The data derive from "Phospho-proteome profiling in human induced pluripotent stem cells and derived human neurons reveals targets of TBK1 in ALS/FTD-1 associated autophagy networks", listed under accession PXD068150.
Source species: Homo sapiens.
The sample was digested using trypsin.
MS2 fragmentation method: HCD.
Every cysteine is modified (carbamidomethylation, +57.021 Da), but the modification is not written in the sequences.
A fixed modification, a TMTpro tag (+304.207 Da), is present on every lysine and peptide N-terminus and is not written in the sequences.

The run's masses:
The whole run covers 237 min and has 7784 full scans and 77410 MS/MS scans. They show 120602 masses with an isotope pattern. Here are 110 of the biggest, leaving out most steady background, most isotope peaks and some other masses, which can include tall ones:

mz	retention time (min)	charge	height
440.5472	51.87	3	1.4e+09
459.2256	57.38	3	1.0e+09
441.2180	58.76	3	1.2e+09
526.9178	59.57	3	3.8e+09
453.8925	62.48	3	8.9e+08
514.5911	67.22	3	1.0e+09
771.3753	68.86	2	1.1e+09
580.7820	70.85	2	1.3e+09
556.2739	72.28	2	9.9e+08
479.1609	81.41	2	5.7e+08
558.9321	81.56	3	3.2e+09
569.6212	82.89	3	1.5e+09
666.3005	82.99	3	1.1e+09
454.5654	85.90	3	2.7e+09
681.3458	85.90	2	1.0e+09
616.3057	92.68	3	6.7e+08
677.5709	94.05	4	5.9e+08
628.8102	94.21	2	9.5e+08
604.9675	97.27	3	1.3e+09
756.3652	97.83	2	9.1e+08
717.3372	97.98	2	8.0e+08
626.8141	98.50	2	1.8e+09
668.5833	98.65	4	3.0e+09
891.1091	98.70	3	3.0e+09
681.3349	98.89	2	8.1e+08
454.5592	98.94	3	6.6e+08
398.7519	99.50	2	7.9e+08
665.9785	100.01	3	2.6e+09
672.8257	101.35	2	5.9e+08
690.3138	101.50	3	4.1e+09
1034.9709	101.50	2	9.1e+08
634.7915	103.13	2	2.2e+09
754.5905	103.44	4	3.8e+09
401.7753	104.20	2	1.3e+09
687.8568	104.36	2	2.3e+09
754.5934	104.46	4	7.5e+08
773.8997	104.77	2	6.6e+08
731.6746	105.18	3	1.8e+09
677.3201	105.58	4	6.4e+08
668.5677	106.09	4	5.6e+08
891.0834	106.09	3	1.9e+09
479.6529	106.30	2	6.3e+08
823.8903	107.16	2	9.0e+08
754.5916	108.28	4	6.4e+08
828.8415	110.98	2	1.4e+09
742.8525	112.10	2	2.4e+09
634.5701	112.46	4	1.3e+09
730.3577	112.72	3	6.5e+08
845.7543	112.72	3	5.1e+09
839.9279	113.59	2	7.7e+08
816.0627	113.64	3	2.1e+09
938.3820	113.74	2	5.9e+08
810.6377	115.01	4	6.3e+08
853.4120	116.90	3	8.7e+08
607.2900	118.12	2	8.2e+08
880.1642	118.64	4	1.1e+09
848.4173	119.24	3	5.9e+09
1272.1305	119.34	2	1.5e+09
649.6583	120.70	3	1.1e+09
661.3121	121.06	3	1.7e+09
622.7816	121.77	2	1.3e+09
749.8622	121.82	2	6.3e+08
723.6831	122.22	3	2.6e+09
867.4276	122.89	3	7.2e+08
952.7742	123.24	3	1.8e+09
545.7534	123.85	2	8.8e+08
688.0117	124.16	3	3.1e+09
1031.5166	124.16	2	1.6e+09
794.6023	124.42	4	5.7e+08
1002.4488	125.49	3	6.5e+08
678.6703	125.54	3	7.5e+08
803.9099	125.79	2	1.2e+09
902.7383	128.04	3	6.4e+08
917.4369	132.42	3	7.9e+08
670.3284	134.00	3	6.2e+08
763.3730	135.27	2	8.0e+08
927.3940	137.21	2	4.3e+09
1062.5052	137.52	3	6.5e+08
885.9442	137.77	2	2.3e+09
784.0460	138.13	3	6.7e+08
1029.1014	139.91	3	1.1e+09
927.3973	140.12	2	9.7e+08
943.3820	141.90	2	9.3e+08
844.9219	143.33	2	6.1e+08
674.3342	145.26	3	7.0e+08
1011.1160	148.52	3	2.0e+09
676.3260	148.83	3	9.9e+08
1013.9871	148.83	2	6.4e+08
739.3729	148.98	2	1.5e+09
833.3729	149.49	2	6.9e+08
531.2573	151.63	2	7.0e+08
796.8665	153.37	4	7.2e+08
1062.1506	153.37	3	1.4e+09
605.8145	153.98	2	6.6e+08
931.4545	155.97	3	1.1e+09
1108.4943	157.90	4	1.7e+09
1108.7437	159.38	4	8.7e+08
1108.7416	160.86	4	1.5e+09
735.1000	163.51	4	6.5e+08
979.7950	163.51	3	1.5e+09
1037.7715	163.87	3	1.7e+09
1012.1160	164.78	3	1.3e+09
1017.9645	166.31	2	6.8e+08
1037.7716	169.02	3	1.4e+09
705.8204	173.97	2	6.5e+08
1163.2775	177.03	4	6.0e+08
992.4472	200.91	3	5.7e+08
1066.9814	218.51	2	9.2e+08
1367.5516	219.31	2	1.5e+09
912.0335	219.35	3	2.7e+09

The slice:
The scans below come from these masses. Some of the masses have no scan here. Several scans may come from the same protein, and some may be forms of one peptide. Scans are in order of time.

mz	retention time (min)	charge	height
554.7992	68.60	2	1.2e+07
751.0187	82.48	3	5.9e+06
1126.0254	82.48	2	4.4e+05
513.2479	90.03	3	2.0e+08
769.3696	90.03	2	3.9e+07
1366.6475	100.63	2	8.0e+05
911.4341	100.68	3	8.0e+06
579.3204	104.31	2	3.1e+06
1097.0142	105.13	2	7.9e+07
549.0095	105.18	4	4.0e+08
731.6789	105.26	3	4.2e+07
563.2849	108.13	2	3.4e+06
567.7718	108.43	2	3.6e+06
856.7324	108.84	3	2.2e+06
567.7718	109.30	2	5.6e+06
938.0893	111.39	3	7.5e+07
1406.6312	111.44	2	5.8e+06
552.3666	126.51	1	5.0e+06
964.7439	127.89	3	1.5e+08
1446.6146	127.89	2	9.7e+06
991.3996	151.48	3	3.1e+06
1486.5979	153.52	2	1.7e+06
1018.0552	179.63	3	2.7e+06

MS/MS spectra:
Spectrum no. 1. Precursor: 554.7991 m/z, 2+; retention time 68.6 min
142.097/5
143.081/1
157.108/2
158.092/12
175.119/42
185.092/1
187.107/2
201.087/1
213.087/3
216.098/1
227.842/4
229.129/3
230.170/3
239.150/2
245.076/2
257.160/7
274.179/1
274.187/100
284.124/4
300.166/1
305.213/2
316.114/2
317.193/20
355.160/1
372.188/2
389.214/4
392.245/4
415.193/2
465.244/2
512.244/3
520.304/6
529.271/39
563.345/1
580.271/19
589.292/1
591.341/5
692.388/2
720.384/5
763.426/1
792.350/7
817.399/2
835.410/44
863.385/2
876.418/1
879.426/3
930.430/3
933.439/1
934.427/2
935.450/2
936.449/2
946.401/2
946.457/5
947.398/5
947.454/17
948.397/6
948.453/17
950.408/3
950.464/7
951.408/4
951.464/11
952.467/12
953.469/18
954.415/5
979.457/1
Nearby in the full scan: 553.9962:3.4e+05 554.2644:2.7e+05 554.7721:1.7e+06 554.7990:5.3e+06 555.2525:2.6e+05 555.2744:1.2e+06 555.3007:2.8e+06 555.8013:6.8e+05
Labelled peaks: y1 +R (175.119), y2 +V (274.187), y3 +D (389.214), y5 +AE (589.292), b1 +S (392.245), b2 +Q (520.304), b3 +A (591.341), b4 +E (720.384), b5 +D (835.410), y1-H2O (157.108), y1-NH3 (158.092), y2-NH3 (257.160), y3-NH3 (372.188), b5-H2O (817.399), a3 (563.345), a4 (692.388), AE internal (201.087), ED internal (245.076), AED internal (316.114), whole tag (305.213)
Top candidate: SQAEDVR [99%]
Source protein: Isocitrate dehydrogenase [NAD] subunit beta, mitochondrial (IDH3B, O43837)
Looks chimeric with: CDPDAAR (2+, m/z 554.77): y3 (317.193), y5 (529.271), b2 (580.271), b4 (792.350), b5 (863.385), b6 (934.427)

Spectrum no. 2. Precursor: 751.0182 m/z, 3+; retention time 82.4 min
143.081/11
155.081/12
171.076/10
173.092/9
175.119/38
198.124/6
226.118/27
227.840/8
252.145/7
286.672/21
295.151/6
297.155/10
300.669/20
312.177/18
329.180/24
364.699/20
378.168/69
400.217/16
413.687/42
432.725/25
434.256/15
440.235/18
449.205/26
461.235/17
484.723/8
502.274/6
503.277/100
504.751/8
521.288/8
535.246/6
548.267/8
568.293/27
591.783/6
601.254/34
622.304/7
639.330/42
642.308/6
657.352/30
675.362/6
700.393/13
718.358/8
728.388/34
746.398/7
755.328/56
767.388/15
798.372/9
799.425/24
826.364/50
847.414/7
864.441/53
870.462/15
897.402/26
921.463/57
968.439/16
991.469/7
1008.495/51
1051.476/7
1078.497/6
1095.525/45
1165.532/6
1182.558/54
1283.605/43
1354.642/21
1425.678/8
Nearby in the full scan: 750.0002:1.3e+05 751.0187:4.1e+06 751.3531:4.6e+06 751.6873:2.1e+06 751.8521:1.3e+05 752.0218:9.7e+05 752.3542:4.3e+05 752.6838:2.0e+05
Labelled peaks: y1 +R (175.119), y2 +H (312.177), y3 +Q (440.235), y4 +Q (568.293), y5 +A (639.330), y6 +Q (767.388), y7 +P (864.441), y7++ (432.725), y8 +G (921.463), y8++ (461.235), y9 +S (1008.495), y9++ (504.751), y10 +S (1095.525), y10++ (548.267), y11 +S (1182.558), y11++ (591.783), y12 +T (1283.605), y12++ (642.308), y13 +A (1354.642), y14 +A (1425.678), b1 +E (434.256), b2 +S[+79.9663] (601.254), b4 +PG (755.328), b5 +A (826.364), b6 +A (897.402), b7 +A (968.439), y2-NH3 (295.151), y5-NH3 (622.304), y7-NH3 (847.414), y9-NH3 (991.469), y10-NH3 (1078.497), y11-NH3 (1165.532), b2-H3PO4 (503.277), b4-H3PO4 (657.352), b5-H3PO4 (728.388), b6-H3PO4 (799.425), b7-H3PO4 (870.462), b8-H2O (1051.476), a5 (798.372), precursor-H3PO4+++ (718.358), AA internal (143.081), PG internal (155.081), AT internal (173.092), PQ-CO internal (198.124), PQ internal (226.118), PQA internal (297.155)
Top candidate: ES[+79.9663]PGAAATSSSGPQAQQHR [99%]
Source protein: 7SK snRNA methylphosphate capping enzyme (MEPCE, Q7L2J0)

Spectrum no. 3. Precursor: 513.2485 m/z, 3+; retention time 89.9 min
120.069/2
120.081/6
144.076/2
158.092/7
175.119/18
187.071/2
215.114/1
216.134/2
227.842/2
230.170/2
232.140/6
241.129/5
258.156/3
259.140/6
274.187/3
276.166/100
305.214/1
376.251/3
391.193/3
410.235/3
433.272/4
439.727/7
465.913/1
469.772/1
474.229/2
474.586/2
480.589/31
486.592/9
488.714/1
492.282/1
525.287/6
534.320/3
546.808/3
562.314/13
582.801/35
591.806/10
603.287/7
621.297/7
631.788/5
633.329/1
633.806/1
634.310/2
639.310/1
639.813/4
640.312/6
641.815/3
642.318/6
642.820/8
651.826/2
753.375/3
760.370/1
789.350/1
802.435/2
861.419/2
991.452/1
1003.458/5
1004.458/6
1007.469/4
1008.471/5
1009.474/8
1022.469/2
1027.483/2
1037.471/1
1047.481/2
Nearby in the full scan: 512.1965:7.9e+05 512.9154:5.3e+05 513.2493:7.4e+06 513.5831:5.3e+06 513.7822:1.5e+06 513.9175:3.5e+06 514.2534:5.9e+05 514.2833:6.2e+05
Labelled peaks: y1 +R (175.119), y2 +T (276.166), y3 +D (391.193), y7++ (488.714), b1 +A (376.251), b2 +G (433.272), b3 +E (562.314), b5++ +TR (410.235), b8++ +FT[+79.9663]D (631.788), y1-NH3 (158.092), y2-H2O (258.156), y2-NH3 (259.140), y4-H3PO4 (474.229), y5-H3PO4 (621.297), y7-H3PO4++ (439.727), b5-NH3 (802.435), b7-H3PO4++ (525.287), b8-H3PO4++ (582.801), b9-H3PO4++ (633.329), a3 (534.320), precursor-H3PO4+++ (480.589), GE internal (187.071), Imm-F (120.081), whole tag (305.214)
Top candidate: AGETRFT[+79.9663]DTR [95%]
Source protein: Elongation factor 2 (EEF2, P13639)

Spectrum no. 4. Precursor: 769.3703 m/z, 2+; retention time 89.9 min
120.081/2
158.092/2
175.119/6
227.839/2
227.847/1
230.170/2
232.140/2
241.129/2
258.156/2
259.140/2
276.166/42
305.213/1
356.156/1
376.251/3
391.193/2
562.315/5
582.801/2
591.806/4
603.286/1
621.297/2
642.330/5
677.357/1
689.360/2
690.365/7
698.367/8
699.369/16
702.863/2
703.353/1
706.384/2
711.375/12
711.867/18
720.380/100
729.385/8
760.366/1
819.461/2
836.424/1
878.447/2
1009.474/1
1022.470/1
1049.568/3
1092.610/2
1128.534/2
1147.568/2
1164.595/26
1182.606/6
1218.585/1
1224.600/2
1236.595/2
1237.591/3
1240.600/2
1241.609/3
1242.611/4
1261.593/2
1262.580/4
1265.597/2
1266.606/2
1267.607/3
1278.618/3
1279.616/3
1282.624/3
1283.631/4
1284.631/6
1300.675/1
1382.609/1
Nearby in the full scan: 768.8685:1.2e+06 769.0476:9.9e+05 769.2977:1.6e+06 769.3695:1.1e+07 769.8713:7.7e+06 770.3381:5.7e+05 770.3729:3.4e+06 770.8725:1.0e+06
The same neutral mass as scan 3, at another charge and at about the same time. Shared peaks include scan 3's b1, b3, y1, y2 and y3.
Labelled peaks: y1 +R (175.119), y2 +T (276.166), y3 +D (391.193), b1 +A (376.251), b3 +GE (562.315), b5 +TR (819.461), b8 +FT[+79.9663]D (1262.580), y1-NH3 (158.092), y2-H2O (258.156), y2-NH3 (259.140), y5-H3PO4 (621.297), y7-H3PO4 (878.447), b7-H3PO4 (1049.568), b8-H3PO4 (1164.595), b8-H3PO4++ (582.801), precursor-H3PO4++ (720.380), precursor-H2O++ (760.366), Imm-F (120.081), whole tag (305.213)
Top candidate: AGETRFT[+79.9663]DTR [95%]
Source protein: Elongation factor 2 (EEF2, P13639)

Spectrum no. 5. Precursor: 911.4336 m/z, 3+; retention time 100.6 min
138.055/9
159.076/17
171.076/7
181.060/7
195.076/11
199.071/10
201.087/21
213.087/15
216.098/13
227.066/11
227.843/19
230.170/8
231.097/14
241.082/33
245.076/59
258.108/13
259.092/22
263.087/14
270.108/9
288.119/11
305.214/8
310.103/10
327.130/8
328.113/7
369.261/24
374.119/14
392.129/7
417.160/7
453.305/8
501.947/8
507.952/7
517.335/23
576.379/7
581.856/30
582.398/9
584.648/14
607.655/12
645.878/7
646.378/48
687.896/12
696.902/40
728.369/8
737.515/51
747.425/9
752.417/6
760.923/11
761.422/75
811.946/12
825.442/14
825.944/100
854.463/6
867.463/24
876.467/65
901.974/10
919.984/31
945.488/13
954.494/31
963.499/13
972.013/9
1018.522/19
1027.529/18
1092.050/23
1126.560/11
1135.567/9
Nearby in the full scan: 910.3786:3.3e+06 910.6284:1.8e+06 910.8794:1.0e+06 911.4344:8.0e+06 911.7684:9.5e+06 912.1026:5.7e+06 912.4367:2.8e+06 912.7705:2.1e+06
Labelled peaks: y2 +ED (263.087), y3 +E (392.129), b1 +K (737.515), b1++ (369.261), b3++ +PA (453.305), b4++ +Q (517.335), b5++ +E (581.856), b6++ +E (646.378), b7++ +T (696.902), b8++ +E (761.422), b9++ +E (825.944), b10++ +T (876.467), b11++ +S (919.984), b12++ +S (963.499), b13++ +Q (1027.529), b14++ +E (1092.050), b15++ +S (1135.567), y2-H2O (245.076), y3-H2O (374.119), b7-H2O++ (687.896), b8-H2O++ (752.417), b10-H2O++ (867.463), b12-H2O++ (954.494), b13-H2O++ (1018.522), b15-H2O++ (1126.560), SA internal (159.076), AE internal (201.087), ET-H2O internal (213.087), SQ internal (216.098), ET internal (231.097), EE-H2O internal (241.082), QE internal (258.108), EE internal (259.092), ESA-H2O internal (270.108), ESA internal (288.119), ESAE internal (417.160), whole tag (305.214)
Top candidate: KPAQEETEETSSQESAEED [99%]
Source protein: High mobility group protein HMGI-C (HMGA2, P52926)

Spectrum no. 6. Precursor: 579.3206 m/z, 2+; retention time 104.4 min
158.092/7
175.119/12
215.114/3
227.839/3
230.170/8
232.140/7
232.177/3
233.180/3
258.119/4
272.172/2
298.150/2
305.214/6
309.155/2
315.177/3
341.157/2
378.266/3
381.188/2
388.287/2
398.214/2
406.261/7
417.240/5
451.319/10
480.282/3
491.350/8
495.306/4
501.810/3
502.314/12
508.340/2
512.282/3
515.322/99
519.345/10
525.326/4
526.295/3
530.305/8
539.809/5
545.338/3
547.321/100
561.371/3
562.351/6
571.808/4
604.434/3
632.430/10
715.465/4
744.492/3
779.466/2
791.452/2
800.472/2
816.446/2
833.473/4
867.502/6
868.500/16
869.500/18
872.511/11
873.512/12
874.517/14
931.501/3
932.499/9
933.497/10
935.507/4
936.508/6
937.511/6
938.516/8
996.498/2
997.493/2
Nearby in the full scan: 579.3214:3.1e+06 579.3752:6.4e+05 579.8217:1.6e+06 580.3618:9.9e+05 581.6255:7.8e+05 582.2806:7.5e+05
Labelled peaks: y1 +R (175.119), y2 +G (232.140), b1 +T (406.261), b2 +I (519.345), b3 +L (632.430), b4 +M[+15.9949] (779.466), y1-NH3 (158.092), y2-NH3 (215.114), y3-CH4SO (315.177), b4-CH4SO (715.465), a1 (378.266), a2 (491.350), a3 (604.434), precursor-CH4SO++ (547.321), whole tag (305.214)
Top candidate: TILM[+15.9949]M[+15.9949]GR [90%]
Source protein: Elongation factor 2 (EEF2, P13639)

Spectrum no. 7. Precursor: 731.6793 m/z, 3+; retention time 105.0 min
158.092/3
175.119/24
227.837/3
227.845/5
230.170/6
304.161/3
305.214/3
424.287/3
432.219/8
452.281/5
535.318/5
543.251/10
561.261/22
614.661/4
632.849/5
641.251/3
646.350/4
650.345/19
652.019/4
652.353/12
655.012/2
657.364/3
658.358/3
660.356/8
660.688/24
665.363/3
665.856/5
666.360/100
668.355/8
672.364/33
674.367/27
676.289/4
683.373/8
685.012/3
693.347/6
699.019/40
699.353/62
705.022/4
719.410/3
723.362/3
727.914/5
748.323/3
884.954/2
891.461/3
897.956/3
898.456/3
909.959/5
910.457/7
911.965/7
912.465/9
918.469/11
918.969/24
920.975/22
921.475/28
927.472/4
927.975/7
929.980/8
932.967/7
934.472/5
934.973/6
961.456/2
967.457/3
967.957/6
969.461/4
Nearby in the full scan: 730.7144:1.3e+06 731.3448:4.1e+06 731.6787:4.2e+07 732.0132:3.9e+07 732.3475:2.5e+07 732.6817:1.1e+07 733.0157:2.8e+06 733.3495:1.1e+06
Labelled peaks: y1 +R (175.119), y2 +E (304.161), y3 +Q (432.219), y4 +E (561.261), y5 +D (676.289), y7++ +RK (632.849), y8++ +T[+79.9663] (723.362), b1 +F (452.281), b3 +T[+79.9663]D (748.323), y1-NH3 (158.092), y4-H2O (543.251), y8-H3PO4++ (674.367), b2-H3PO4 (535.318), b3-H3PO4 (650.345), a1 (424.287), precursor-H3PO4+++ (699.019), whole tag (305.214), precursor-H3PO4+++ 13C (699.353)
Top candidate: FT[+79.9663]DT[+79.9663]RKDEQER [99%]
Source protein: Elongation factor 2 (EEF2, P13639)

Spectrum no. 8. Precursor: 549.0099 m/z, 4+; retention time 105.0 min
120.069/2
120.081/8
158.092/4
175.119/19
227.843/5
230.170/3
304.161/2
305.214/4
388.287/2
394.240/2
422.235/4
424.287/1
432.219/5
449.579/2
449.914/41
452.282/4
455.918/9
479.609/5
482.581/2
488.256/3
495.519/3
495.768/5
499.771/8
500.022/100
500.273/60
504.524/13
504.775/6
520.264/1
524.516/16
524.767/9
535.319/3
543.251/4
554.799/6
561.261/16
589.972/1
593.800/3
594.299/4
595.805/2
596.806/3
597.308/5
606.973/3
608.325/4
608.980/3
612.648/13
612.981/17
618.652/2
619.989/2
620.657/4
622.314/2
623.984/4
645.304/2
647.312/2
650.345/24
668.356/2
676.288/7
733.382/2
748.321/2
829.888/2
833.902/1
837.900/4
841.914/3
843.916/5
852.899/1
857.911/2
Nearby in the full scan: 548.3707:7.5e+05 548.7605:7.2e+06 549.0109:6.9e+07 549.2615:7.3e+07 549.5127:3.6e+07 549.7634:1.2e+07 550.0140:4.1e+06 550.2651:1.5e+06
The same neutral mass as scan 7, at another charge and at about the same time. The peaks in common include scan 7's b1, b3, y1, y2, y3, y4 and y5.
Labelled peaks: y1 +R (175.119), y2 +E (304.161), y3 +Q (432.219), y4 +E (561.261), y5 +D (676.288), y6++ +K (554.799), y7+++ +R (422.235), b1 +F (452.282), b3 +T[+79.9663]D (748.321), y1-NH3 (158.092), y4-H2O (543.251), b2-H3PO4 (535.319), b3-H3PO4 (650.345), a1 (424.287), precursor-H3PO4++++ (524.516), Imm-F (120.081), whole tag (305.214), precursor-H3PO4++++ 13C (524.767)
Top candidate: FT[+79.9663]DT[+79.9663]RKDEQER [99%]
Source protein: Elongation factor 2 (EEF2, P13639)

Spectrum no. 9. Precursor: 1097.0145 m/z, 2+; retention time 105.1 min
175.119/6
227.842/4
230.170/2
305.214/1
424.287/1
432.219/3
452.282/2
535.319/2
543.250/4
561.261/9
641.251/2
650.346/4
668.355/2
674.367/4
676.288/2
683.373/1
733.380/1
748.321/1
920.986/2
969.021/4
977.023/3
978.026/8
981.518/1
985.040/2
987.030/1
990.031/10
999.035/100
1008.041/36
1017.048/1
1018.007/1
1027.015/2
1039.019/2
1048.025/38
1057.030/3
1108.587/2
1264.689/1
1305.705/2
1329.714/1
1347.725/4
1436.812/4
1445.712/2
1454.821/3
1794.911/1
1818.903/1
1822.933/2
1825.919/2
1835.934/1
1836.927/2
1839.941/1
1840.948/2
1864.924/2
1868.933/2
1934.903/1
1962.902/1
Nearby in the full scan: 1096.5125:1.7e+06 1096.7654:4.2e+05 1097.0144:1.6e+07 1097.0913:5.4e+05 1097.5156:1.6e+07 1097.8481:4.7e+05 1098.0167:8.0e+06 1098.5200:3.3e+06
The same neutral mass as scan 7, in a different charge state and at about the same time. Shared peaks include scan 7's b1, b3, y1, y3, y4 and y5.
Labelled peaks: y1 +R (175.119), y3 +QE (432.219), y4 +E (561.261), y5 +D (676.288), y6 +K (1108.587), y7 +R (1264.689), y8 +T[+79.9663] (1445.712), b1 +F (452.282), b3 +T[+79.9663]D (748.321), y4-H2O (543.250), y8-H3PO4 (1347.725), y8-H3PO4++ (674.367), b2-H3PO4 (535.319), b3-H3PO4 (650.346), a1 (424.287), precursor-H3PO4++ (1048.025), whole tag (305.214)
Top candidate: FT[+79.9663]DT[+79.9663]RKDEQER [99%]
Source protein: Elongation factor 2 (EEF2, P13639)

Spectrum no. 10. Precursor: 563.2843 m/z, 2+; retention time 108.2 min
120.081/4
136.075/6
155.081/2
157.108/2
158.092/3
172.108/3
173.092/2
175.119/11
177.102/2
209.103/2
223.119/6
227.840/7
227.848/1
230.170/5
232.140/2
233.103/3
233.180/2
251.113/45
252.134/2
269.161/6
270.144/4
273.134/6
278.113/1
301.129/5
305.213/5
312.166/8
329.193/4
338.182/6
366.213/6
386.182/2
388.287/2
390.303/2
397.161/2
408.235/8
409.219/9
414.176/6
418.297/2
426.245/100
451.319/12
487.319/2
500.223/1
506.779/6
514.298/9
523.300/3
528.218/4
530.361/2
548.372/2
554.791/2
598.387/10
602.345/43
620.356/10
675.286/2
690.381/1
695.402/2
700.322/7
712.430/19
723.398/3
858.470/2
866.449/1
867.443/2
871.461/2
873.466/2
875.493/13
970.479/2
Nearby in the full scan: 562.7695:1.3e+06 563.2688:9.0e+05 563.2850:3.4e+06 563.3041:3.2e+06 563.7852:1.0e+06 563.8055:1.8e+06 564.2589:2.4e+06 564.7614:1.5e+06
Labelled peaks: y1 +R (175.119), y2 +G (232.140), y3 +P (329.193), y4 +P (426.245), b1 +L (418.297), b3 +S[+79.9663]D (700.322), y1-H2O (157.108), y1-NH3 (158.092), y3-NH3 (312.166), y4-H2O (408.235), y4-NH3 (409.219), b2-H3PO4 (487.319), b3-H3PO4 (602.345), a1 (390.303), precursor-H3PO4++ (514.298), PG internal (155.081), PPG internal (252.134), whole tag (305.213)
Top candidate: LS[+79.9663]DPPGR [99%]
Source protein: 7SK snRNA methylphosphate capping enzyme (MEPCE, Q7L2J0)

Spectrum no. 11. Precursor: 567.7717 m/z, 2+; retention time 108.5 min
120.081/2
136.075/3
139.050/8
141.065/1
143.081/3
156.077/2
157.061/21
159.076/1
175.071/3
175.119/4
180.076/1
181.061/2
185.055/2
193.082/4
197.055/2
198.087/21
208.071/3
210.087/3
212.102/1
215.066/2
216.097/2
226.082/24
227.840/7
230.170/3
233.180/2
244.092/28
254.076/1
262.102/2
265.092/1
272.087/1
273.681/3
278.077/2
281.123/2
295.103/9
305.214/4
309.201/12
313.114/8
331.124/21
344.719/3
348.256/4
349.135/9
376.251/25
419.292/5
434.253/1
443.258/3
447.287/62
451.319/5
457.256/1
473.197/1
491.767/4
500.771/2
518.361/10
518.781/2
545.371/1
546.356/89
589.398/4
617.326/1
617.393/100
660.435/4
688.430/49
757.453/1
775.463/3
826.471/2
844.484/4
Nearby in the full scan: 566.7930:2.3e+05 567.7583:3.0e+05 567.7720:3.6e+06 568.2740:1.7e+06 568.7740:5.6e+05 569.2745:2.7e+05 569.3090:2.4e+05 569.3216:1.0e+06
Labelled peaks: y2 +SS (193.082), b1 +A (376.251), b2 +A (447.287), b3 +V (546.356), b4 +A (617.393), b5 +A (688.430), b6 +S (775.463), y2-H2O (175.071), y3-H3PO4 (262.102), y4-H3PO4 (349.135), b6-H2O (757.453), b7-H3PO4 (844.484), a1 (348.256), a2 (419.292), a3 (518.361), a4 (589.398), a5 (660.435), precursor-H3PO4++ (518.781), AS-H2O internal (141.065), AA internal (143.081), AS internal (159.076), whole tag (305.214)
Top candidate: AAVAASS[+79.9663]SS [50%]; or AAVAASSS[+79.9663]S [40%]; or AAVAASSSS[+79.9663] [10%]
Source protein: Large ribosomal subunit protein eL37 (RPL37, P61927)

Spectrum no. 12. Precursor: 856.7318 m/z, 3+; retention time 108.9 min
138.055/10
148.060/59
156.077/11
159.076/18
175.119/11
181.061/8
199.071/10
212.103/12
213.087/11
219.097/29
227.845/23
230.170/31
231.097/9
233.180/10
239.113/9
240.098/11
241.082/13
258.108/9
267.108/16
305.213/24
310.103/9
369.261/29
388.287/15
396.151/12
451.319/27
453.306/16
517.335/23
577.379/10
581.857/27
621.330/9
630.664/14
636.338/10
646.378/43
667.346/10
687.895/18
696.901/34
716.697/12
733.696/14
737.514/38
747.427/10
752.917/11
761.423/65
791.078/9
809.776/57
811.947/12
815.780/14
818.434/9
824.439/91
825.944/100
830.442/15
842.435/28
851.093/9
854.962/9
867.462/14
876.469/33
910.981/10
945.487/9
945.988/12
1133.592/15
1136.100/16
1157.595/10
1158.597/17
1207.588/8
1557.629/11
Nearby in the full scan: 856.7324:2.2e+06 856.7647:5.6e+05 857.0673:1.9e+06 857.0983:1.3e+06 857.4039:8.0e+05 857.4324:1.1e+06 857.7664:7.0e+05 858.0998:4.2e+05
Labelled peaks: y1 +E (148.060), y2 +A (219.097), b1 +K (737.514), b1++ (369.261), b3++ +PA (453.306), b4++ +Q (517.335), b5++ +E (581.857), b6++ +E (646.378), b7++ +T (696.901), b8++ +E (761.423), b9++ +E (825.944), b10++ +T (876.469), b7-H2O++ (687.895), b10-H2O++ (867.462), b11-H3PO4++ (910.981), SA internal (159.076), ET-H2O internal (213.087), ET internal (231.097), QE-H2O internal (240.098), QE internal (258.108), whole tag (305.213)
Top candidate: KPAQEETEETS[+79.9663]SQESAE [40%]; or KPAQEETEETSSQES[+79.9663]AE [20%]; or KPAQEETEETSS[+79.9663]QESAE [20%]; or KPAQEETEET[+79.9663]SSQESAE [20%]
Source protein: High mobility group protein HMGI-C (HMGA2, P52926)

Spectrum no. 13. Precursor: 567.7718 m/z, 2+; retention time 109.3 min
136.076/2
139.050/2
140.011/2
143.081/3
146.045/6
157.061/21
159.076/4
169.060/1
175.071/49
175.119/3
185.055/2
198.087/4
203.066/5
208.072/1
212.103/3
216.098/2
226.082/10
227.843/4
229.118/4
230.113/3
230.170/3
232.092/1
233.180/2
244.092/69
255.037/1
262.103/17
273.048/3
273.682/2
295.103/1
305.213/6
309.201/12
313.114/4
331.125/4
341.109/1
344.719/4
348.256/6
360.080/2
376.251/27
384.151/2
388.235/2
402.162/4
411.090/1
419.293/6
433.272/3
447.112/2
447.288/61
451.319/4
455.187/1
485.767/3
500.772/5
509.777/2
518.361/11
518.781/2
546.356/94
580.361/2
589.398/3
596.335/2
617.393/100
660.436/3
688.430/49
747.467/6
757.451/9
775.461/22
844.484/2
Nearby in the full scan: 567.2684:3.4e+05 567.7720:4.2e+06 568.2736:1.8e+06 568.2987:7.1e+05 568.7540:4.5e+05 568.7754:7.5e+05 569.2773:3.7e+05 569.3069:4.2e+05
Labelled peaks: y2 +S[+79.9663]S (273.048), y3 +S (360.080), y4 +S (447.112), b1 +A (376.251), b2 +A (447.288), b3 +V (546.356), b4 +A (617.393), b5 +A (688.430), b6 +S (775.461), y2-H3PO4 (175.071), y2-H2O (255.037), y3-H3PO4 (262.103), b6-H2O (757.451), b7-H2O (844.484), a1 (348.256), a2 (419.293), a3 (518.361), a4 (589.398), a5 (660.436), a6 (747.467), precursor-H3PO4++ (518.781), AA internal (143.081), AS internal (159.076), AAS-H2O internal (212.103), AAS internal (230.113), whole tag (305.213)
Top candidate: AAVAASSS[+79.9663]S [75%]; or AAVAASSSS[+79.9663] [20%]
Source protein: Large ribosomal subunit protein eL37 (RPL37, P61927)

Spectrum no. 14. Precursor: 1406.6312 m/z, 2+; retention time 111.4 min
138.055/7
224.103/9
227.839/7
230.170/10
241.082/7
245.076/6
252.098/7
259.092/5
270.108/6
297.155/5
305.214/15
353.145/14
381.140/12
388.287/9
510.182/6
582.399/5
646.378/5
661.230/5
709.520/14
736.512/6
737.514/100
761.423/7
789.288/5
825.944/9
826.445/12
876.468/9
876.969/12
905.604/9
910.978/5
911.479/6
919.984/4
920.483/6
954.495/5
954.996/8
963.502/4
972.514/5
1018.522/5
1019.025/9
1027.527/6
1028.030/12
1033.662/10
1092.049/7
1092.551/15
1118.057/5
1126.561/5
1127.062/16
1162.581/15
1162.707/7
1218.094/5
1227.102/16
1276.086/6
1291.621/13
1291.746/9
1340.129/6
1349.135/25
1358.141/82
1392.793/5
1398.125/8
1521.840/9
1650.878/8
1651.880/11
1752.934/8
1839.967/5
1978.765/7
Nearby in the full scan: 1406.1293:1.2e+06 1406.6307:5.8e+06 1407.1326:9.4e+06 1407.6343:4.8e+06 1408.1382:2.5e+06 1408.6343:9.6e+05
Relative to scan 5, this peptide measures about 79.97 Da heavier. The peaks in common include scan 5's b1, b9++, b10++, b11++, b12++, b13++ and b14++.
Labelled peaks: b1 +K (737.514), b3 +PA (905.604), b4 +Q (1033.662), b5 +E (1162.707), b6 +E (1291.746), b7 +T (1392.793), b8 +E (1521.840), b9 +E (1650.878), b9++ (825.944), b10++ +T (876.468), b11++ +S (919.984), b12++ +S (963.502), b13++ +Q (1027.527), b14++ +E (1092.049), y2-H2O (245.076), y6-H3PO4 (661.230), y7-H3PO4 (789.288), b11-H2O++ (910.978), b12-H2O++ (954.495), b13-H2O++ (1018.522), b15-H3PO4++ (1126.561), a1 (709.520), precursor-NH3++ (1398.125), EE-H2O internal (241.082), EE internal (259.092), PAQ internal (297.155), whole tag (305.214), b9++ 13C (826.445), b10++ 13C (876.969), b11-H2O++ 13C (911.479), b11++ 13C (920.483), b12-H2O++ 13C (954.996), b13-H2O++ 13C (1019.025), b13++ 13C (1028.030), b14++ 13C (1092.551), b9 13C (1651.880)
Top candidate: KPAQEETEETSSQES[+79.9663]AEED [90%]
Source protein: High mobility group protein HMGI-C (HMGA2, P52926)

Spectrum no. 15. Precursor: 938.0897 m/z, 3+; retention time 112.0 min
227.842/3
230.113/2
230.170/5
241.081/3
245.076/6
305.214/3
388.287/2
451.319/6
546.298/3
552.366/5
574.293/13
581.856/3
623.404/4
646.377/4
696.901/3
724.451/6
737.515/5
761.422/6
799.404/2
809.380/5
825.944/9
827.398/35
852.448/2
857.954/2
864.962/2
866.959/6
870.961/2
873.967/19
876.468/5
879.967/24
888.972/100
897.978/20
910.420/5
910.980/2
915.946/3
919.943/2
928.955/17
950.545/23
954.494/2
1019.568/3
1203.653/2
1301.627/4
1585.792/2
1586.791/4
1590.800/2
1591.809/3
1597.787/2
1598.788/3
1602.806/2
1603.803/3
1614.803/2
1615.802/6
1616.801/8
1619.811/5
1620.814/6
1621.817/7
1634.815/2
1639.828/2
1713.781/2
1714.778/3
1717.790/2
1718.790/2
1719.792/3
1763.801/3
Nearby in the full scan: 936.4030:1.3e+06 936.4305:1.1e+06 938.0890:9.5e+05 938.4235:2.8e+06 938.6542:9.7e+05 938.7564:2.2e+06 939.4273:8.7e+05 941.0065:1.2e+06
The same neutral mass as scan 14, at another charge. A modification may sit on another residue here, which would move the fragments between the two sites. The peaks in common include that scan's b1, b9++ and b10++.
Labelled peaks: b1 +K (737.515), b5++ (581.856), b6++ +E (646.377), b7++ +T (696.901), b8++ +E (761.422), b9++ +E (825.944), b10++ +T (876.468), y2-H2O (245.076), b11-H3PO4++ (910.980), b12-H3PO4++ (954.494), whole tag (305.214)
Top candidate: KPAQEETEETS[+79.9663]SQESAEED [65%]; or KPAQEETEETSS[+79.9663]QESAEED [15%]
Source protein: High mobility group protein HMGI-C (HMGA2, P52926), if the peptide is right

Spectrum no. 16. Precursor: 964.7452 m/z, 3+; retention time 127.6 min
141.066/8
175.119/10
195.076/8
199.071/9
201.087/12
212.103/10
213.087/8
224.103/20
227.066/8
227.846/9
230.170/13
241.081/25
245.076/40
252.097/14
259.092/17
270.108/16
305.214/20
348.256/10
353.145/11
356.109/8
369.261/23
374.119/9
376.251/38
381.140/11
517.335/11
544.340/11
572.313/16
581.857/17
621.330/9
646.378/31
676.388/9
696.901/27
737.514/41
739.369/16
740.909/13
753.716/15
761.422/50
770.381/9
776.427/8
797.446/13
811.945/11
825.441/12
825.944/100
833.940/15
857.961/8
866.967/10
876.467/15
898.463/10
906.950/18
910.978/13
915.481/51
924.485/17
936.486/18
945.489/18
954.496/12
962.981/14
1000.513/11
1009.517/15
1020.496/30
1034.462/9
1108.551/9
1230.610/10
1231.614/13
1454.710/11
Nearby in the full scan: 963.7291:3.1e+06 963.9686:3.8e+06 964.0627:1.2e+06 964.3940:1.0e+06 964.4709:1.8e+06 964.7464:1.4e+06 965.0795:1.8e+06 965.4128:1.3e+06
Against scan 14, the neutral mass is about 79.97 Da heavier. Recurring here: scan 14's b1, b9++ and b10++.
Labelled peaks: b1 +K (737.514), b1++ (369.261), b4++ +PAQ (517.335), b5++ +E (581.857), b6++ +E (646.378), b7++ +T (696.901), b8++ +E (761.422), b9++ +E (825.944), b10++ +T (876.467), y2-H2O (245.076), y3-H2O (374.119), b11-H3PO4++ (910.978), b12-H3PO4++ (954.496), whole tag (305.214)
Top candidate: KPAQEETEETS[+79.9663]SQES[+79.9663]AEED [75%]; or KPAQEETEETSS[+79.9663]QES[+79.9663]AEED [15%]; or KPAQEETEET[+79.9663]SSQES[+79.9663]AEED [5%]
Source protein: High mobility group protein HMGI-C (HMGA2, P52926)

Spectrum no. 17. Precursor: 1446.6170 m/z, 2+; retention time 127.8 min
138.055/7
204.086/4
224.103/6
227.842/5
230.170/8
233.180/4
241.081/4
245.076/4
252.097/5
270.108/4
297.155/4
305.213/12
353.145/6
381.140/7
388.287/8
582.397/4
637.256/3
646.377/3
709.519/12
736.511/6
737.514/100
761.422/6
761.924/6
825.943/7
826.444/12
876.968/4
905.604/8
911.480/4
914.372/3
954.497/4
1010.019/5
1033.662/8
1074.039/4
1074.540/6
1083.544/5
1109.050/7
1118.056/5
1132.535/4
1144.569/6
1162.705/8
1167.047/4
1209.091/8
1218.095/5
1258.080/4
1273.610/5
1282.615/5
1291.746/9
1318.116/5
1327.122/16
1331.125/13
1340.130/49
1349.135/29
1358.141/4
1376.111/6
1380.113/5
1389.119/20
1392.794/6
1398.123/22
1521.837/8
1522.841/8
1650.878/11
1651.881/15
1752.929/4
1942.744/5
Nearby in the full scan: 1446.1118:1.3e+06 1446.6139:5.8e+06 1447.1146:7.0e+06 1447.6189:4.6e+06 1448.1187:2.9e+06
Labelled peaks: b1 +K (737.514), b3 +PA (905.604), b4 +Q (1033.662), b5 +E (1162.705), b6 +E (1291.746), b7 +T (1392.794), b8 +E (1521.837), b9 +E (1650.878), b9++ (825.943), y2-H2O (245.076), b12-H3PO4++ (954.497), a1 (709.519), PAQ internal (297.155), whole tag (305.213), b9++ 13C (826.444), b8 13C (1522.841), b9 13C (1651.881)
Top candidate: KPAQEETEETSS[+79.9663]QES[+79.9663]AEED [35%]; or KPAQEETEETS[+79.9663]SQES[+79.9663]AEED [30%]; or KPAQEETEET[+79.9663]SSQES[+79.9663]AEED [25%]
Source protein: High mobility group protein HMGI-C (HMGA2, P52926)

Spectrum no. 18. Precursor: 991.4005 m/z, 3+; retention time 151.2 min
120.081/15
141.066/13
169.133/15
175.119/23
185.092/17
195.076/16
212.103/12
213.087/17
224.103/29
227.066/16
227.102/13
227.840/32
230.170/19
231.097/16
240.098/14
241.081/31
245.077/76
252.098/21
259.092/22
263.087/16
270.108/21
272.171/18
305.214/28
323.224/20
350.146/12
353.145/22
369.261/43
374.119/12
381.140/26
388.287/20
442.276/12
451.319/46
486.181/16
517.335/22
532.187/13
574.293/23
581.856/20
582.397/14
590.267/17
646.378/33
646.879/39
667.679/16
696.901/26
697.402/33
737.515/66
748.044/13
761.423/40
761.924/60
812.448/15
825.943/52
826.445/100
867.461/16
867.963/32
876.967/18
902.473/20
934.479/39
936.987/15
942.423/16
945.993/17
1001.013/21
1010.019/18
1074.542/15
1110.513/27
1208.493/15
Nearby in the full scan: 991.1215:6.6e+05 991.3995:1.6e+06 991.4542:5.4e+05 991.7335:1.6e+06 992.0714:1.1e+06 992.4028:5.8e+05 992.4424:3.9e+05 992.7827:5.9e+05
Labelled peaks: y2 +ED (263.087), b1 +K (737.515), b1++ (369.261), b4++ +PAQ (517.335), b5++ +E (581.856), b6++ +E (646.378), b7++ +T (696.901), b8++ +E (761.423), b9++ +E (825.943), y2-H2O (245.077), y3-H2O (374.119), y5-H3PO4 (532.187), b10-H3PO4++ (867.461), whole tag (305.214), b6++ 13C (646.879), b7++ 13C (697.402), b8++ 13C (761.924), b9++ 13C (826.445), b10-H3PO4++ 13C (867.963)
Top candidate: KPAQEETEET[+79.9663]SS[+79.9663]QES[+79.9663]AEED [50%]; or KPAQEETEET[+79.9663]S[+79.9663]SQES[+79.9663]AEED [25%]; or KPAQEETEETS[+79.9663]S[+79.9663]QES[+79.9663]AEED [20%]; or KPAQEETEET[+79.9663]S[+79.9663]S[+79.9663]QESAEED [5%]
Source protein: High mobility group protein HMGI-C (HMGA2, P52926)

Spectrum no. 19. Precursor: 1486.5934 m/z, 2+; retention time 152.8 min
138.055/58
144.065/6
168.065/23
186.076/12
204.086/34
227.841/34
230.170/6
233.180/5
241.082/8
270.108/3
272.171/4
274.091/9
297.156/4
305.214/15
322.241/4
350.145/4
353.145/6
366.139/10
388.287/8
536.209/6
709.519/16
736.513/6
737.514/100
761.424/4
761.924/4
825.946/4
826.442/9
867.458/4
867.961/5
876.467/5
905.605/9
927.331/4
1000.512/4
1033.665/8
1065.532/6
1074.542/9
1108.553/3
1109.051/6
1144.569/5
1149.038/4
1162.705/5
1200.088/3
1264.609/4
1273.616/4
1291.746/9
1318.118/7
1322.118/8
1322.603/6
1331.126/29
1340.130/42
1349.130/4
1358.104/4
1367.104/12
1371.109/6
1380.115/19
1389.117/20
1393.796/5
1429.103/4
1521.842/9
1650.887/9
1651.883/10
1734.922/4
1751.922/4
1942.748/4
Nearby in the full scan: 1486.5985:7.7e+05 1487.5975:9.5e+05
Against scan 14, the neutral mass is about 159.92 Da heavier. The peaks in common include scan 14's b3, b4, b5, b6, b8, b9, b9++ and b10++.
Labelled peaks: b1 +K (737.514), b3 +PA (905.605), b4 +Q (1033.665), b5 +E (1162.705), b6 +E (1291.746), b8 +TE (1521.842), b9 +E (1650.887), b9++ (825.946), b10 +T (1751.922), b10++ (876.467), b10-H2O++ (867.458), b10-NH3++ (867.961), a1 (709.519), PAQ internal (297.156), whole tag (305.214), b9 13C (1651.883)
Top candidate: KPAQEETEETS[+79.9663]S[+79.9663]QES[+79.9663]AEED [75%]
Source protein: High mobility group protein HMGI-C (HMGA2, P52926), if the peptide is right

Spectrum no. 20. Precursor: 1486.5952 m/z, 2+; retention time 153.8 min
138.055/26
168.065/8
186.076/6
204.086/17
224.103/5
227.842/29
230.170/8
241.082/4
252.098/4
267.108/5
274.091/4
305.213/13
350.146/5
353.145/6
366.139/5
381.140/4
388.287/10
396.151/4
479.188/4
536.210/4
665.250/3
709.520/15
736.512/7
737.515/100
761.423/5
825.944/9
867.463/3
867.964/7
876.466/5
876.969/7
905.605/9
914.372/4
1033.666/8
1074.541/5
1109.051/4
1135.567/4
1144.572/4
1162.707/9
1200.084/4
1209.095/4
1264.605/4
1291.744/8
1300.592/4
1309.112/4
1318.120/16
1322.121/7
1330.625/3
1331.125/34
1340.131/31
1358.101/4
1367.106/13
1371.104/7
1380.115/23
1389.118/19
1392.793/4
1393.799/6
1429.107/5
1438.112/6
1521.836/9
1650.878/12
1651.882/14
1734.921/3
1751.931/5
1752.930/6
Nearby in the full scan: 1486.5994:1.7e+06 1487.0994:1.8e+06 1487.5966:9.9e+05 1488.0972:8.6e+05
Compared with scan 14, the neutral mass is about 159.93 Da heavier. Recurring here: that scan's b4, b5, b6, b7, b8, b9, b9++ and b10++.
Labelled peaks: b1 +K (737.515), b3 +PA (905.605), b4 +Q (1033.666), b5 +E (1162.707), b6 +E (1291.744), b7 +T (1392.793), b8 +E (1521.836), b9 +E (1650.878), b9++ (825.944), b10 +T (1751.931), b10++ (876.466), b10-H2O++ (867.463), a1 (709.520), whole tag (305.213), b10++ 13C (876.969), b7 13C (1393.799), b9 13C (1651.882), b10 13C (1752.930)
Top candidate: KPAQEETEETS[+79.9663]S[+79.9663]QES[+79.9663]AEED [80%]
Source protein: High mobility group protein HMGI-C (HMGA2, P52926), if the peptide is right

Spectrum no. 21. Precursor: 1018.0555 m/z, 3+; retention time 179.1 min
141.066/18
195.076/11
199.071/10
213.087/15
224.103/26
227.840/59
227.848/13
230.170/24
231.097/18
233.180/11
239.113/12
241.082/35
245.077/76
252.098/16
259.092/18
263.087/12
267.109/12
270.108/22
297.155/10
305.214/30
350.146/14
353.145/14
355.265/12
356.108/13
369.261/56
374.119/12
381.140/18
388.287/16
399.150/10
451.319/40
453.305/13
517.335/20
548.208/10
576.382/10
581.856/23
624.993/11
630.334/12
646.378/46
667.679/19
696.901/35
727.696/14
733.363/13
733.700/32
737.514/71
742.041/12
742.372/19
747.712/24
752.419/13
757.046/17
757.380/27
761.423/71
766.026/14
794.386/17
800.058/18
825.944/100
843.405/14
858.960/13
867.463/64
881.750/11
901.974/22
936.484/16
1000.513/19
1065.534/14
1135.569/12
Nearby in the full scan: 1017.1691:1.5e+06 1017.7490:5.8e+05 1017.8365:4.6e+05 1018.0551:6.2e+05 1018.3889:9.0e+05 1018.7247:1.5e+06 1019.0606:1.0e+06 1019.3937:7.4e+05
Relative to scan 5, this peptide measures about 319.87 Da heavier. Shared peaks include scan 5's b3++, b4++, b5++, b6++, b7++, b8++, b9++ and y2.
Labelled peaks: y2 +ED (263.087), b1 +K (737.514), b1++ (369.261), b3++ +PA (453.305), b4++ +Q (517.335), b5++ +E (581.856), b6++ +E (646.378), b7++ +T (696.901), b8++ +E (761.423), b9++ +E (825.944), y2-H2O (245.077), y3-H2O (374.119), b8-H2O++ (752.419), b10-H3PO4++ (867.463), ET-H2O internal (213.087), ET internal (231.097), EE-H2O internal (241.082), EE internal (259.092), PAQ internal (297.155), whole tag (305.214)
Top candidate: KPAQEETEET[+79.9663]S[+79.9663]S[+79.9663]QES[+79.9663]AEED [95%]
Source protein: High mobility group protein HMGI-C (HMGA2, P52926)

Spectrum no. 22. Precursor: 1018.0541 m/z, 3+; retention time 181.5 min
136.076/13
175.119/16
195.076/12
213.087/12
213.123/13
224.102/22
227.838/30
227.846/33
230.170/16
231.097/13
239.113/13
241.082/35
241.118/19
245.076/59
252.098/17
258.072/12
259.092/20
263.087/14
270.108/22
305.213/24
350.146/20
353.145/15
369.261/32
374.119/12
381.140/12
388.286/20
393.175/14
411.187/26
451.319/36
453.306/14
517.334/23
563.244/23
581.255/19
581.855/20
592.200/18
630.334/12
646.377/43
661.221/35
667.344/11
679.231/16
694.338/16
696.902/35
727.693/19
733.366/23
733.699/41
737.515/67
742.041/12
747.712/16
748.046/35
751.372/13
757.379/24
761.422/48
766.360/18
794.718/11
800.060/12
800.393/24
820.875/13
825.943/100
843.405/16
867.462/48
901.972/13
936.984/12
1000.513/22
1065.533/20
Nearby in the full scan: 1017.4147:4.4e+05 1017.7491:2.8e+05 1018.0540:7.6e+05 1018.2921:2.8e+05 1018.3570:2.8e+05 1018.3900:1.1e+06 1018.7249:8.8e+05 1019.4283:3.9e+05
The same precursor as scan 21, but 2 min later. Recurring here: that scan's b3++, b4++, b5++, b6++, b7++, b8++, b9++ and y2.
Labelled peaks: y2 +ED (263.087), b1 +K (737.515), b1++ (369.261), b3++ +PA (453.306), b4++ +Q (517.334), b5++ +E (581.855), b6++ +E (646.377), b7++ +T (696.902), b8++ +E (761.422), b9++ +E (825.943), y2-H2O (245.076), y3-H2O (374.119), b10-H3PO4++ (867.462), whole tag (305.213)
Top candidate: KPAQEETEET[+79.9663]S[+79.9663]S[+79.9663]QES[+79.9663]AEED [98%]
Source protein: High mobility group protein HMGI-C (HMGA2, P52926)

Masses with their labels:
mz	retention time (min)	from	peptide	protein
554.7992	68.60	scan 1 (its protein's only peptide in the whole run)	SQAEDVR	IDH3B (rests on one peptide)
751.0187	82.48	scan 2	ES[+79.9663]PGAAATSSSGPQAQQHR	MEPCE
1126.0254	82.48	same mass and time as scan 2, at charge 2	ES[+79.9663]PGAAATSSSGPQAQQHR	MEPCE
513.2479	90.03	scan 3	AGETRFT[+79.9663]DTR	EEF2
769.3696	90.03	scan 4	AGETRFT[+79.9663]DTR	EEF2
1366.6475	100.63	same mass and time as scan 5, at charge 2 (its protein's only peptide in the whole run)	KPAQEETEETSSQESAEED	HMGA2 (rests on one peptide)
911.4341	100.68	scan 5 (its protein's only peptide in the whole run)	KPAQEETEETSSQESAEED	HMGA2 (rests on one peptide)
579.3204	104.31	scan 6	TILM[+15.9949]M[+15.9949]GR	EEF2
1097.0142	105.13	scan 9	FT[+79.9663]DT[+79.9663]RKDEQER	EEF2
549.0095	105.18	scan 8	FT[+79.9663]DT[+79.9663]RKDEQER	EEF2
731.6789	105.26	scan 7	FT[+79.9663]DT[+79.9663]RKDEQER	EEF2
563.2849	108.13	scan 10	LS[+79.9663]DPPGR	MEPCE
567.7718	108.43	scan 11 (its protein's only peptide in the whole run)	AAVAASS[+79.9663]SS (site uncertain)	RPL37 (rests on one peptide)
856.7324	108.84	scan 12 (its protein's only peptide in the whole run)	KPAQEETEETS[+79.9663]SQESAE (site uncertain)	HMGA2 (rests on one peptide)
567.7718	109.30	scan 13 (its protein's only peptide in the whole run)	AAVAASSS[+79.9663]S (site uncertain)	RPL37 (rests on one peptide)
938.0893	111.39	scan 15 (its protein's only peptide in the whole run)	KPAQEETEETS[+79.9663]SQESAEED (uncertain)	HMGA2, if the peptide is right (rests on one peptide)
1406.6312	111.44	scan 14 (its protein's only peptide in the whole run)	KPAQEETEETSSQES[+79.9663]AEED	HMGA2 (rests on one peptide)
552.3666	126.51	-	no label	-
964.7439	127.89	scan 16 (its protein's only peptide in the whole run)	KPAQEETEETS[+79.9663]SQES[+79.9663]AEED (site uncertain)	HMGA2 (rests on one peptide)
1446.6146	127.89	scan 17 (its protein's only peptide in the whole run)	KPAQEETEETSS[+79.9663]QES[+79.9663]AEED (site uncertain)	HMGA2 (rests on one peptide)
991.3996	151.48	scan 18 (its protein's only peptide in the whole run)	KPAQEETEET[+79.9663]SS[+79.9663]QES[+79.9663]AEED (site uncertain)	HMGA2 (rests on one peptide)
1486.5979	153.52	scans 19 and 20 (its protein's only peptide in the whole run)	KPAQEETEETS[+79.9663]S[+79.9663]QES[+79.9663]AEED (uncertain)	HMGA2, if the peptide is right (rests on one peptide)
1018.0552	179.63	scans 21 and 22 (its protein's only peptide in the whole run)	KPAQEETEET[+79.9663]S[+79.9663]S[+79.9663]QES[+79.9663]AEED	HMGA2 (rests on one peptide)

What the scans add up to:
- Scans 2 and 10: 2 peptides of 7SK snRNA methylphosphate capping enzyme (MEPCE, Q7L2J0). These scans cover residues 68-86 and 100-106 of its 689 residues.
- Scans 3, 4, 6, 7, 8 and 9: 3 peptides of Elongation factor 2 (EEF2, P13639). These scans cover residues 51-66 and 450-456 of its 858 residues.
- Scans 5, 12, 14, 16, 17, 18, 21 and 22: 2 peptides of High mobility group protein HMGI-C (HMGA2, P52926). These scans cover residues 91-109 of its 109 residues. Scans 15, 19 and 20 may belong here too.